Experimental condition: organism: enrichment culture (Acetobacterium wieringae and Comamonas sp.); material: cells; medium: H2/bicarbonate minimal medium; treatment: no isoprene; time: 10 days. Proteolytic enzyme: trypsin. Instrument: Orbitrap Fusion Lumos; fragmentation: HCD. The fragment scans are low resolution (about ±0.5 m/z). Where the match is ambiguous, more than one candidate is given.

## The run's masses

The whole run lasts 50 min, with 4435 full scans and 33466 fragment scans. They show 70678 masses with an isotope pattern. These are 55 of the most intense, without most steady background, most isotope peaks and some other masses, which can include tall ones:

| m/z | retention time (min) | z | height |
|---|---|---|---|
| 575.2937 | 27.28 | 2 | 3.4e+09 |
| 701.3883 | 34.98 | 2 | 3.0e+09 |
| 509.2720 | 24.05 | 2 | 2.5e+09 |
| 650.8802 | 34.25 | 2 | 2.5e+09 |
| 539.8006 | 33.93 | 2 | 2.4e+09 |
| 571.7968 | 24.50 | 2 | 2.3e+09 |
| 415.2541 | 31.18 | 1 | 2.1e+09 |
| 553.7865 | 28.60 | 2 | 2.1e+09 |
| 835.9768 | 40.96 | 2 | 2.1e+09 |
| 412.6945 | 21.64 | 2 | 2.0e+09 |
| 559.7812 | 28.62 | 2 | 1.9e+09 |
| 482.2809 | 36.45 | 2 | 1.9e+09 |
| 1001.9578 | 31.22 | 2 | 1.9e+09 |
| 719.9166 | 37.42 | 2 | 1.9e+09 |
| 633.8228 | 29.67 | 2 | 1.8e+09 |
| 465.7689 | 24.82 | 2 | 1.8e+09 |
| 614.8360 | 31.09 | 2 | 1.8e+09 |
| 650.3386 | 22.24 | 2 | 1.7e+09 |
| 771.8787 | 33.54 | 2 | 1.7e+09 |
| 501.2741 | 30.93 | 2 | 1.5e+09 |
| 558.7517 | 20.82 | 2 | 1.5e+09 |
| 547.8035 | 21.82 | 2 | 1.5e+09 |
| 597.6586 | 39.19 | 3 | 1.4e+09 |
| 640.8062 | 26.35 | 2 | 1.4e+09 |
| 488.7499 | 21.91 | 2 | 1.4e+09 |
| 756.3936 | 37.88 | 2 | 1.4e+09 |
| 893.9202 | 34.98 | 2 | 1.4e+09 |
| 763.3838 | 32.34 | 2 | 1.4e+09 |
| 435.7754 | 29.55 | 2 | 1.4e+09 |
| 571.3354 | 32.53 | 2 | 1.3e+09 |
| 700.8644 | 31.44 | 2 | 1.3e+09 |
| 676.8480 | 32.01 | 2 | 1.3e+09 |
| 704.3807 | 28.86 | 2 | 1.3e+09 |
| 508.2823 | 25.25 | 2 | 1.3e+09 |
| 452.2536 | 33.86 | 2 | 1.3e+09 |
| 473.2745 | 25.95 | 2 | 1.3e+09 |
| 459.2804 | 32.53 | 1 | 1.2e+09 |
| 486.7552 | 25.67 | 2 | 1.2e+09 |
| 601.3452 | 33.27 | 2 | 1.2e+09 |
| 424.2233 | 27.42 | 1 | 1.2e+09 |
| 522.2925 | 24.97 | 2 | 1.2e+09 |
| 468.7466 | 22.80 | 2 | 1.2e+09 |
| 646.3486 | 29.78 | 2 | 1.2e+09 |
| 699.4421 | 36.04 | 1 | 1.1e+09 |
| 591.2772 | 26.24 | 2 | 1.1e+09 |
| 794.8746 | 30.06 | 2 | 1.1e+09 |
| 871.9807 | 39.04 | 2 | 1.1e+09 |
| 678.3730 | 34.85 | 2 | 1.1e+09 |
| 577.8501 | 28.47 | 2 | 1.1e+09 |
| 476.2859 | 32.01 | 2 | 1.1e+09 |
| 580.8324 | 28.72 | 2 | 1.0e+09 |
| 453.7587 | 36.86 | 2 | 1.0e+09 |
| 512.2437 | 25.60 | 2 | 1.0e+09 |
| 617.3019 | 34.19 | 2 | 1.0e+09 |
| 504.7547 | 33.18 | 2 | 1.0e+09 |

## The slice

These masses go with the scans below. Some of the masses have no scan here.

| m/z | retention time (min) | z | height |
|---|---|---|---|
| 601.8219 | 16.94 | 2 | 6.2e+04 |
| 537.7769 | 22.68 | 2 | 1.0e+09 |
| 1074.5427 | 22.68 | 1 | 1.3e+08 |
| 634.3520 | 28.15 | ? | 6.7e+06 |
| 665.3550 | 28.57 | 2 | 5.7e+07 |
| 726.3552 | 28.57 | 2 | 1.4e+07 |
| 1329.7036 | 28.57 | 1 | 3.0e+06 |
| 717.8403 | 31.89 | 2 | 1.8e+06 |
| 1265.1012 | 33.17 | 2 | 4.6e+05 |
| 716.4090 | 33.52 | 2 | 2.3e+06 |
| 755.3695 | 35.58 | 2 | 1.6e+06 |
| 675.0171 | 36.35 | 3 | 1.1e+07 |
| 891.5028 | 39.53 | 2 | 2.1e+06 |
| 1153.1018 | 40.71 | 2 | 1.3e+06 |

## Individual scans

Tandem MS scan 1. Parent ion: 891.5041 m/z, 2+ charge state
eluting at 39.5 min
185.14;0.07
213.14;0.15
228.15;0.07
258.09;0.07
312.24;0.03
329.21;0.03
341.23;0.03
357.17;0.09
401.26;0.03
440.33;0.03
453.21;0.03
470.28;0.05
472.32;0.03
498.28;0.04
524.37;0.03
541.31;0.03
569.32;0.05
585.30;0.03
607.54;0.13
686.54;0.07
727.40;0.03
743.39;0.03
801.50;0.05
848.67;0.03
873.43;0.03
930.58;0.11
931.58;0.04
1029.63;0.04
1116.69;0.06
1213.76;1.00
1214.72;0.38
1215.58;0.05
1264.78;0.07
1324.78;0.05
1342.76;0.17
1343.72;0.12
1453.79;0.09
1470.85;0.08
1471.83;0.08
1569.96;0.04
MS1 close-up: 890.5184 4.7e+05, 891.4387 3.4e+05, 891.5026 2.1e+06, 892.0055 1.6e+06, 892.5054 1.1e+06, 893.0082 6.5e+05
Putative peptide: VLVQEPSVEDTIAILR [0.99]
Fragment matches:
185.14;0.07 <a2>
213.14;0.15 <b2>
228.15;0.07 <?>
258.09;0.07 <?>
312.24;0.03 <b3>
329.21;0.03 <?>
341.23;0.03 <?>
357.17;0.09 <?>
401.26;0.03 <y3>
440.33;0.03 <b4>
453.21;0.03 <?>
470.28;0.05 <?>
472.32;0.03 <y4>
498.28;0.04 <?>
524.37;0.03 <?>
541.31;0.03 <a5>
569.32;0.05 <b5>
585.30;0.03 <?>
607.54;0.13 <y11++>
686.54;0.07 <y6>
727.40;0.03 <?>
743.39;0.03 <?>
801.50;0.05 <y7>
848.67;0.03 <?>
873.43;0.03 <?>
930.58;0.11 <y8>
931.58;0.04 <y8 13C>
1029.63;0.04 <y9>
1116.69;0.06 <y10>
1213.76;1.00 <y11>
1214.72;0.38 <y11 13C>
1215.58;0.05 <?>
1264.78;0.07 <?>
1324.78;0.05 <y12-H2O>
1342.76;0.17 <y12>
1343.72;0.12 <y12 13C>
1453.79;0.09 <y13-NH3>
1470.85;0.08 <y13>
1471.83;0.08 <y13 13C>
1569.96;0.04 <y14>

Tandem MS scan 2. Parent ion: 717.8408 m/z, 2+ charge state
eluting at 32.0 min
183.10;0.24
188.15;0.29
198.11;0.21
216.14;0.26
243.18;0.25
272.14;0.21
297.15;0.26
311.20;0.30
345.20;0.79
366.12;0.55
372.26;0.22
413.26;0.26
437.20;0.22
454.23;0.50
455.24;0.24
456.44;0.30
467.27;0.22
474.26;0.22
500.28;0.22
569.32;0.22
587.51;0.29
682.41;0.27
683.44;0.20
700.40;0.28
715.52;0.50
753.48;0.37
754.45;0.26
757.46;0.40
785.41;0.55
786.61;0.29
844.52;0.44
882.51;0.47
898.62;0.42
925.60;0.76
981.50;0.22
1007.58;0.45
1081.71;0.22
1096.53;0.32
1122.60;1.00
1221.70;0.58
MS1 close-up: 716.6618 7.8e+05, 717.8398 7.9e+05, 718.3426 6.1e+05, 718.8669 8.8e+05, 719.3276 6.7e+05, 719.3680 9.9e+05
Putative peptide: (-17.03)-QAGVDVEAGYESVK [0.90]
Fragment matches:
183.10;0.24 <b2>
188.15;0.29 <?>
198.11;0.21 <?>
216.14;0.26 <?>
243.18;0.25 <?>
272.14;0.21 <?>
297.15;0.26 <?>
311.20;0.30 <?>
345.20;0.79 <?>
366.12;0.55 <?>
372.26;0.22 <?>
413.26;0.26 <?>
437.20;0.22 <b5-NH3>
454.23;0.50 <b5>
455.24;0.24 <?>
456.44;0.30 <?>
467.27;0.22 <?>
474.26;0.22 <?>
500.28;0.22 <?>
569.32;0.22 <?>
587.51;0.29 <?>
682.41;0.27 <y6 or b7>
683.44;0.20 <?>
700.40;0.28 <?>
715.52;0.50 <?>
753.48;0.37 <y7>
754.45;0.26 <?>
757.46;0.40 <?>
785.41;0.55 <?>
786.61;0.29 <?>
844.52;0.44 <?>
882.51;0.47 <y8>
898.62;0.42 <?>
925.60;0.76 <?>
981.50;0.22 <y9>
1007.58;0.45 <?>
1081.71;0.22 <?>
1096.53;0.32 <y10>
1122.60;1.00 <?>
1221.70;0.58 <?>

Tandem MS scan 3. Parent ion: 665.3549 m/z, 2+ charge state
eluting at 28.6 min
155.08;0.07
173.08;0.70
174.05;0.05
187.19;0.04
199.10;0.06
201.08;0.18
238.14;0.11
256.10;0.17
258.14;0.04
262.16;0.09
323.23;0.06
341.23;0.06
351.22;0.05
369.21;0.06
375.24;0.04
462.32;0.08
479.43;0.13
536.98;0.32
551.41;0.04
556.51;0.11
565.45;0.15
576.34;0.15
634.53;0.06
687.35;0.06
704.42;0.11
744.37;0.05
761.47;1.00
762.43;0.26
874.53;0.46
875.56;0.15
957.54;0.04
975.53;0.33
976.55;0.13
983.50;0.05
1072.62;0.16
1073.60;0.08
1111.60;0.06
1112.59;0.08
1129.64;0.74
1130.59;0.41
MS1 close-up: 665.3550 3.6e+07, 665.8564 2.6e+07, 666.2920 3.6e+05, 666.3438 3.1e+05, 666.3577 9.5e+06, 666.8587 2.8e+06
Putative peptide: TVGPTLGQNSLDK [0.99]
Fragment matches:
155.08;0.07 <?>
173.08;0.70 <a2>
174.05;0.05 <?>
187.19;0.04 <?>
199.10;0.06 <?>
201.08;0.18 <b2>
238.14;0.11 <?>
256.10;0.17 <?>
258.14;0.04 <b3>
262.16;0.09 <y2>
323.23;0.06 <?>
341.23;0.06 <?>
351.22;0.05 <?>
369.21;0.06 <?>
375.24;0.04 <y3>
462.32;0.08 <y4>
479.43;0.13 <y9-H2O++>
536.98;0.32 <y10++>
551.41;0.04 <b6-H2O>
556.51;0.11 <y11-H2O++>
565.45;0.15 <y11++>
576.34;0.15 <y5>
634.53;0.06 <?>
687.35;0.06 <y6-NH3>
704.42;0.11 <y6>
744.37;0.05 <y7-NH3>
761.47;1.00 <y7>
762.43;0.26 <y7 13C>
874.53;0.46 <y8>
875.56;0.15 <y8 13C>
957.54;0.04 <y9-H2O>
975.53;0.33 <y9>
976.55;0.13 <y9 13C>
983.50;0.05 <?>
1072.62;0.16 <y10>
1073.60;0.08 <y10 13C>
1111.60;0.06 <y11-H2O>
1112.59;0.08 <y11-NH3>
1129.64;0.74 <y11>
1130.59;0.41 <y11 13C>

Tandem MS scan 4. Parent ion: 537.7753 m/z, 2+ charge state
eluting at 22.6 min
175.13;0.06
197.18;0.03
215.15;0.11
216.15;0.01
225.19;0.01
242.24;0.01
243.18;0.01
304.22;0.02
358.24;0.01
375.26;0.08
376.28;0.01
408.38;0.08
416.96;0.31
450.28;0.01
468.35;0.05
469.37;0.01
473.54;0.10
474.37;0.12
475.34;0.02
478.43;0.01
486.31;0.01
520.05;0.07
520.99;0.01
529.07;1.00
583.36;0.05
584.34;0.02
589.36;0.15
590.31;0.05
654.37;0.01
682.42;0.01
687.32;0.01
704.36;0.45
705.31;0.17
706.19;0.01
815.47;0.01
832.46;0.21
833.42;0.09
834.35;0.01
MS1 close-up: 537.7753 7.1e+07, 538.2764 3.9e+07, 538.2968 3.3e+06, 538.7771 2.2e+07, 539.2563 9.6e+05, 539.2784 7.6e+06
Putative peptide: ELKDDVAER [0.99]
Fragment matches:
175.13;0.06 <y1>
197.18;0.03 <?>
215.15;0.11 <a2>
216.15;0.01 <?>
225.19;0.01 <?>
242.24;0.01 <?>
243.18;0.01 <?>
304.22;0.02 <y2>
358.24;0.01 <?>
375.26;0.08 <y3>
376.28;0.01 <y3 13C>
408.38;0.08 <?>
416.96;0.31 <y7++>
450.28;0.01 <?>
468.35;0.05 <b4-H2O>
469.37;0.01 <?>
473.54;0.10 <y8++>
474.37;0.12 <y4>
475.34;0.02 <y4 13C>
478.43;0.01 <?>
486.31;0.01 <b4>
520.05;0.07 <?>
520.99;0.01 <?>
529.07;1.00 <parent-H2O++>
583.36;0.05 <b5-H2O>
584.34;0.02 <?>
589.36;0.15 <y5>
590.31;0.05 <y5 13C>
654.37;0.01 <?>
682.42;0.01 <?>
687.32;0.01 <?>
704.36;0.45 <y6>
705.31;0.17 <y6 13C>
706.19;0.01 <?>
815.47;0.01 <?>
832.46;0.21 <y7>
833.42;0.09 <y7 13C>
834.35;0.01 <?>

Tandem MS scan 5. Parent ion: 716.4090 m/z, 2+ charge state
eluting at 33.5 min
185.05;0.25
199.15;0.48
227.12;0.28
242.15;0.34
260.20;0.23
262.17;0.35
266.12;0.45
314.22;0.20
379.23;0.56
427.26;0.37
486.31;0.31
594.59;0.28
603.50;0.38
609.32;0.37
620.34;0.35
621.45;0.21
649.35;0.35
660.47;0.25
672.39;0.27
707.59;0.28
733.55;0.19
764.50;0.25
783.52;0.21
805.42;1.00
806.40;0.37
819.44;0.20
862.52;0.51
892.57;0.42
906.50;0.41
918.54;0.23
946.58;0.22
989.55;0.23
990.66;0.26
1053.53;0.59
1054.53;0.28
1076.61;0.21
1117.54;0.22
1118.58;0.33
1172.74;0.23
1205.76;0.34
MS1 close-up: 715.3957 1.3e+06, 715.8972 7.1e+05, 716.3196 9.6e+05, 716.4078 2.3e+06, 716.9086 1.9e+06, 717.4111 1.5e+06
Putative peptide: LLEALKDYPEIK [0.99]
Fragment matches:
185.05;0.25 <?>
199.15;0.48 <a2>
227.12;0.28 <b2>
242.15;0.34 <y2-H2O>
260.20;0.23 <y2>
262.17;0.35 <?>
266.12;0.45 <?>
314.22;0.20 <?>
379.23;0.56 <?>
427.26;0.37 <b4>
486.31;0.31 <y4>
594.59;0.28 <?>
603.50;0.38 <y10++>
609.32;0.37 <?>
620.34;0.35 <?>
621.45;0.21 <?>
649.35;0.35 <y5>
660.47;0.25 <?>
672.39;0.27 <?>
707.59;0.28 <parent-H2O++>
733.55;0.19 <?>
764.50;0.25 <y6>
783.52;0.21 <b7>
805.42;1.00 <?>
806.40;0.37 <?>
819.44;0.20 <?>
862.52;0.51 <?>
892.57;0.42 <y7>
906.50;0.41 <?>
918.54;0.23 <a8>
946.58;0.22 <b8>
989.55;0.23 <?>
990.66;0.26 <?>
1053.53;0.59 <?>
1054.53;0.28 <?>
1076.61;0.21 <y9>
1117.54;0.22 <?>
1118.58;0.33 <?>
1172.74;0.23 <b10>
1205.76;0.34 <y10>

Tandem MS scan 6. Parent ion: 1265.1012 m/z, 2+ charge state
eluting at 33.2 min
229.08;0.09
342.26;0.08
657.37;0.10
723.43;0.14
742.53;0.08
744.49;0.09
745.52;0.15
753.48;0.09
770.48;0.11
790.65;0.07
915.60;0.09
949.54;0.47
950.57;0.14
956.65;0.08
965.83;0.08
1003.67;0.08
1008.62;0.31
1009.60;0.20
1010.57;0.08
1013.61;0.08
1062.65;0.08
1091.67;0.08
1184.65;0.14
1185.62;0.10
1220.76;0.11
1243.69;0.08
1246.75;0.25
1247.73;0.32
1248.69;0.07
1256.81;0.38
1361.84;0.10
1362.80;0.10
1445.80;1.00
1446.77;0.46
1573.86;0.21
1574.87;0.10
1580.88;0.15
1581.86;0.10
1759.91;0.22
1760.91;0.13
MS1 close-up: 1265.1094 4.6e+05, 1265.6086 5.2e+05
Putative peptide: NNIEEGIWKPNTAIPSESEMNR [0.90]
Fragment matches:
229.08;0.09 <b2>
342.26;0.08 <b3>
657.37;0.10 <b6>
723.43;0.14 <y13++>
742.53;0.08 <a7>
744.49;0.09 <?>
745.52;0.15 <?>
753.48;0.09 <b7-NH3>
770.48;0.11 <b7>
790.65;0.07 <?>
915.60;0.09 <?>
949.54;0.47 <y8>
950.57;0.14 <y8 13C>
956.65;0.08 <?>
965.83;0.08 <y17++>
1003.67;0.08 <?>
1008.62;0.31 <?>
1009.60;0.20 <?>
1010.57;0.08 <?>
1013.61;0.08 <?>
1062.65;0.08 <y9>
1091.67;0.08 <?>
1184.65;0.14 <?>
1185.62;0.10 <?>
1220.76;0.11 <?>
1243.69;0.08 <?>
1246.75;0.25 <?>
1247.73;0.32 <?>
1248.69;0.07 <?>
1256.81;0.38 <?>
1361.84;0.10 <?>
1362.80;0.10 <?>
1445.80;1.00 <y13>
1446.77;0.46 <y13 13C>
1573.86;0.21 <y14>
1574.87;0.10 <y14 13C>
1580.88;0.15 <b14>
1581.86;0.10 <b14 13C>
1759.91;0.22 <y15>
1760.91;0.13 <y15 13C>

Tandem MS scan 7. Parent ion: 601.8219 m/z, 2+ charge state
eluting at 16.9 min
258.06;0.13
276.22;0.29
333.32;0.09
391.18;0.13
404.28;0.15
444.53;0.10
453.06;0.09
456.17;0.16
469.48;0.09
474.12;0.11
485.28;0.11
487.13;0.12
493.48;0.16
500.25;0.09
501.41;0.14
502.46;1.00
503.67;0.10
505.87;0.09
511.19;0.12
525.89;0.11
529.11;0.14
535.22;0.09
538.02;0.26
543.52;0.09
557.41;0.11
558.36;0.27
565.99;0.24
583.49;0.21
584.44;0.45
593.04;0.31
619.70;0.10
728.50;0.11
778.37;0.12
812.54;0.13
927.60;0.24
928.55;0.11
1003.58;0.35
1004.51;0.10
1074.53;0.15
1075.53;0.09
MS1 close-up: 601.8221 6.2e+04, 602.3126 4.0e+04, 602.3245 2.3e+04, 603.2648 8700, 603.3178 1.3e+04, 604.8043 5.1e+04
Putative peptide: KAPQSTAKN(+0.98)EK [0.99]
Fragment matches:
258.06;0.13 <?>
276.22;0.29 <y2>
333.32;0.09 <?>
391.18;0.13 <y3>
404.28;0.15 <?>
444.53;0.10 <?>
453.06;0.09 <?>
456.17;0.16 <?>
469.48;0.09 <?>
474.12;0.11 <?>
485.28;0.11 <?>
487.13;0.12 <?>
493.48;0.16 <?>
500.25;0.09 <?>
501.41;0.14 <y4-H2O>
502.46;1.00 <y9++>
503.67;0.10 <?>
505.87;0.09 <?>
511.19;0.12 <?>
525.89;0.11 <?>
529.11;0.14 <?>
535.22;0.09 <?>
538.02;0.26 <y10++>
543.52;0.09 <?>
557.41;0.11 <?>
558.36;0.27 <?>
565.99;0.24 <?>
583.49;0.21 <?>
584.44;0.45 <?>
593.04;0.31 <parent-H2O++>
619.70;0.10 <?>
728.50;0.11 <?>
778.37;0.12 <y7>
812.54;0.13 <b8>
927.60;0.24 <b9>
928.55;0.11 <b9 13C>
1003.58;0.35 <y9>
1004.51;0.10 <y9 13C>
1074.53;0.15 <y10>
1075.53;0.09 <y10 13C>

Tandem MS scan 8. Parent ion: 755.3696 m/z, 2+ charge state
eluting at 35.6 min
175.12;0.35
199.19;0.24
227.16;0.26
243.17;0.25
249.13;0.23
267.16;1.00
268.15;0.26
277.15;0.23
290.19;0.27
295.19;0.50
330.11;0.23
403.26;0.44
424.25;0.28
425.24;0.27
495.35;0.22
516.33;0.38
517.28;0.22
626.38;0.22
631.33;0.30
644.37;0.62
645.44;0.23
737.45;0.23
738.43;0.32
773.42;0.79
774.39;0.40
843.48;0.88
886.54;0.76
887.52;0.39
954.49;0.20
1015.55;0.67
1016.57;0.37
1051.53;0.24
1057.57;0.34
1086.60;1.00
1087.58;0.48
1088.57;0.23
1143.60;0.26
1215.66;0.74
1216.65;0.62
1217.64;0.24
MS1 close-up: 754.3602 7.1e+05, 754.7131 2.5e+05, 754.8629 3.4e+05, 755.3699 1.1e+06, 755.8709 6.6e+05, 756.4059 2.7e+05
Putative peptide: FFEAELEQLNNR [0.99]
Fragment matches:
175.12;0.35 <y1>
199.19;0.24 <?>
227.16;0.26 <?>
243.17;0.25 <?>
249.13;0.23 <?>
267.16;1.00 <a2>
268.15;0.26 <?>
277.15;0.23 <b2-H2O>
290.19;0.27 <?>
295.19;0.50 <b2>
330.11;0.23 <?>
403.26;0.44 <y3>
424.25;0.28 <b3>
425.24;0.27 <?>
495.35;0.22 <b4>
516.33;0.38 <y4>
517.28;0.22 <?>
626.38;0.22 <y5-H2O>
631.33;0.30 <?>
644.37;0.62 <y5>
645.44;0.23 <y5 13C>
737.45;0.23 <b6>
738.43;0.32 <?>
773.42;0.79 <y6>
774.39;0.40 <y6 13C>
843.48;0.88 <?>
886.54;0.76 <y7>
887.52;0.39 <y7 13C>
954.49;0.20 <?>
1015.55;0.67 <y8>
1016.57;0.37 <y8 13C>
1051.53;0.24 <?>
1057.57;0.34 <?>
1086.60;1.00 <y9>
1087.58;0.48 <y9 13C>
1088.57;0.23 <?>
1143.60;0.26 <?>
1215.66;0.74 <y10>
1216.65;0.62 <y10 13C>
1217.64;0.24 <?>

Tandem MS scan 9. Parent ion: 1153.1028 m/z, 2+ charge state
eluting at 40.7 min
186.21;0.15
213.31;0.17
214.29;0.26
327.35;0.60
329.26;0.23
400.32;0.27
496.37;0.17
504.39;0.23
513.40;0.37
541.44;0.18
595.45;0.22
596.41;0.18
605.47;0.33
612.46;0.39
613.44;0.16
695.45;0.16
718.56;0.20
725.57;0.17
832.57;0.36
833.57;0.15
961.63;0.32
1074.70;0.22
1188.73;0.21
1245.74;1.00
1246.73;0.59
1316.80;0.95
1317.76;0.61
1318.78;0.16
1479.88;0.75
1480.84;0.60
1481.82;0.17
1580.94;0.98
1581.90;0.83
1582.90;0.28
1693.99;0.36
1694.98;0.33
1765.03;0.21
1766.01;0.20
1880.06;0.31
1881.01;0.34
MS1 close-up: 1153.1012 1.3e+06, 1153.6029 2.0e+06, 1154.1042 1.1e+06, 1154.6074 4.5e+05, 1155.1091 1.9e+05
Putative peptide: IVNVDALTYAGNLENLTDIEK [0.99]
Fragment matches:
186.21;0.15 <?>
213.31;0.17 <b2>
214.29;0.26 <?>
327.35;0.60 <b3>
329.26;0.23 <?>
400.32;0.27 <?>
496.37;0.17 <?>
504.39;0.23 <y4>
513.40;0.37 <a5>
541.44;0.18 <b5>
595.45;0.22 <b6-NH3>
596.41;0.18 <?>
605.47;0.33 <y5>
612.46;0.39 <b6>
613.44;0.16 <b6 13C>
695.45;0.16 <?>
718.56;0.20 <y6>
725.57;0.17 <b7>
832.57;0.36 <y7>
833.57;0.15 <y7 13C>
961.63;0.32 <y8>
1074.70;0.22 <y9>
1188.73;0.21 <y10>
1245.74;1.00 <y11>
1246.73;0.59 <y11 13C>
1316.80;0.95 <y12>
1317.76;0.61 <y12 13C>
1318.78;0.16 <?>
1479.88;0.75 <y13>
1480.84;0.60 <y13 13C>
1481.82;0.17 <?>
1580.94;0.98 <y14>
1581.90;0.83 <y14 13C>
1582.90;0.28 <?>
1693.99;0.36 <y15>
1694.98;0.33 <y15 13C>
1765.03;0.21 <y16>
1766.01;0.20 <y16 13C>
1880.06;0.31 <y17>
1881.01;0.34 <y17 13C>

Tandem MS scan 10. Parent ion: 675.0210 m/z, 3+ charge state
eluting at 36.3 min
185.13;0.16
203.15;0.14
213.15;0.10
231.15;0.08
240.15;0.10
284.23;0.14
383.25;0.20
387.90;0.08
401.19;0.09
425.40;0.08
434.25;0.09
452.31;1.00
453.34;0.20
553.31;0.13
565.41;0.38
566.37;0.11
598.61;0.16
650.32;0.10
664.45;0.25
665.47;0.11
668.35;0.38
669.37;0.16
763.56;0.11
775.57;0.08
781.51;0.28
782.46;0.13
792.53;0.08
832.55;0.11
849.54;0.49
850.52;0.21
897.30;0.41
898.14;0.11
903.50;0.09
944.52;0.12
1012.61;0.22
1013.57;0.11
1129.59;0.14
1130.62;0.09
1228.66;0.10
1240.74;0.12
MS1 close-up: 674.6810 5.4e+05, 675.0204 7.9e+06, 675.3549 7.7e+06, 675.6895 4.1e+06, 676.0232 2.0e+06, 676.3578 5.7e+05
Putative peptide: ETPGIDGIDLYGQVIPAHK [0.99]
Fragment matches:
185.13;0.16 <?>
203.15;0.14 <a2>
213.15;0.10 <b2-H2O>
231.15;0.08 <b2>
240.15;0.10 <?>
284.23;0.14 <y2>
383.25;0.20 <?>
387.90;0.08 <?>
401.19;0.09 <?>
425.40;0.08 <y8++>
434.25;0.09 <y4-H2O>
452.31;1.00 <y4>
453.34;0.20 <y4 13C>
553.31;0.13 <?>
565.41;0.38 <y5>
566.37;0.11 <y5 13C>
598.61;0.16 <y17+++>
650.32;0.10 <?>
664.45;0.25 <y6>
665.47;0.11 <y6 13C>
668.35;0.38 <?>
669.37;0.16 <?>
763.56;0.11 <y14++>
775.57;0.08 <y7-NH3>
781.51;0.28 <?>
782.46;0.13 <?>
792.53;0.08 <y7>
832.55;0.11 <y8-NH3>
849.54;0.49 <y8>
850.52;0.21 <y8 13C>
897.30;0.41 <y17++>
898.14;0.11 <?>
903.50;0.09 <?>
944.52;0.12 <?>
1012.61;0.22 <y9>
1013.57;0.11 <y9 13C>
1129.59;0.14 <?>
1130.62;0.09 <?>
1228.66;0.10 <?>
1240.74;0.12 <y11>

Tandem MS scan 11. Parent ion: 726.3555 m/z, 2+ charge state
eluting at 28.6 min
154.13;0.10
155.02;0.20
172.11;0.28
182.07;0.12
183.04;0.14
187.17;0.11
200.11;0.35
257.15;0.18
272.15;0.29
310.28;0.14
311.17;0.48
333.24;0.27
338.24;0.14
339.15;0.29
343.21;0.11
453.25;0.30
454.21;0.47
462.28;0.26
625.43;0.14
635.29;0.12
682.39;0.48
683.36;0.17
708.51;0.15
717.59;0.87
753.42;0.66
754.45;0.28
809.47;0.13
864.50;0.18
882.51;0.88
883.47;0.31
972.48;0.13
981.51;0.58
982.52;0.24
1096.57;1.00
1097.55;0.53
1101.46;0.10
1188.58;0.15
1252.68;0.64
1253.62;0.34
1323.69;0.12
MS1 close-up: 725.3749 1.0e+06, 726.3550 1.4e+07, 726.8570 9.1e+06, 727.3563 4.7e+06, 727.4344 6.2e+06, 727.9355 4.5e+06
Against scan 2, this peptide measures about 17.03 Da heavier. Recurring here: that scan's y7, y8, y9 and y10. Shifted by that mass: scan 2's b2 to 200.11.
Putative peptide: QAGVDVEAGYESVK [0.99]
Fragment matches:
154.13;0.10 <?>
155.02;0.20 <?>
172.11;0.28 <a2>
182.07;0.12 <b2-H2O>
183.04;0.14 <b2-NH3>
187.17;0.11 <?>
200.11;0.35 <b2>
257.15;0.18 <b3>
272.15;0.29 <?>
310.28;0.14 <?>
311.17;0.48 <?>
333.24;0.27 <y3>
338.24;0.14 <b4-H2O>
339.15;0.29 <b4-NH3>
343.21;0.11 <?>
453.25;0.30 <b5-H2O>
454.21;0.47 <b5-NH3>
462.28;0.26 <y4>
625.43;0.14 <y5>
635.29;0.12 <?>
682.39;0.48 <y6>
683.36;0.17 <y6 13C>
708.51;0.15 <?>
717.59;0.87 <parent-H2O++>
753.42;0.66 <y7>
754.45;0.28 <y7 13C>
809.47;0.13 <b9-H2O>
864.50;0.18 <y8-H2O>
882.51;0.88 <y8>
883.47;0.31 <y8 13C>
972.48;0.13 <b10-H2O>
981.51;0.58 <y9>
982.52;0.24 <y9 13C>
1096.57;1.00 <y10>
1097.55;0.53 <y10 13C>
1101.46;0.10 <b11-H2O>
1188.58;0.15 <b12-H2O>
1252.68;0.64 <y12>
1253.62;0.34 <y12 13C>
1323.69;0.12 <y13>

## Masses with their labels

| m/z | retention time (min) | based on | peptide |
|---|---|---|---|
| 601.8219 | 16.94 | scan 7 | KAPQSTAKN(+0.98)EK |
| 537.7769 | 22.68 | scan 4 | ELKDDVAER |
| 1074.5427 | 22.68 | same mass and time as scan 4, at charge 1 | ELKDDVAER |
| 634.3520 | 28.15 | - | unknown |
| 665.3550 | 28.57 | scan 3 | TVGPTLGQNSLDK |
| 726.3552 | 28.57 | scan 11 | QAGVDVEAGYESVK |
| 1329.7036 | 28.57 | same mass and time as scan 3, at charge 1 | TVGPTLGQNSLDK |
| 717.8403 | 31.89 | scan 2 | (-17.03)-QAGVDVEAGYESVK |
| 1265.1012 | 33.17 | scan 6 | NNIEEGIWKPNTAIPSESEMNR |
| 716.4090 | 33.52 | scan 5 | LLEALKDYPEIK |
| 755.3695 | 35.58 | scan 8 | FFEAELEQLNNR |
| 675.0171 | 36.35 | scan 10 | ETPGIDGIDLYGQVIPAHK |
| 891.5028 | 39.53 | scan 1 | VLVQEPSVEDTIAILR |
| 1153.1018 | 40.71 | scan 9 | IVNVDALTYAGNLENLTDIEK |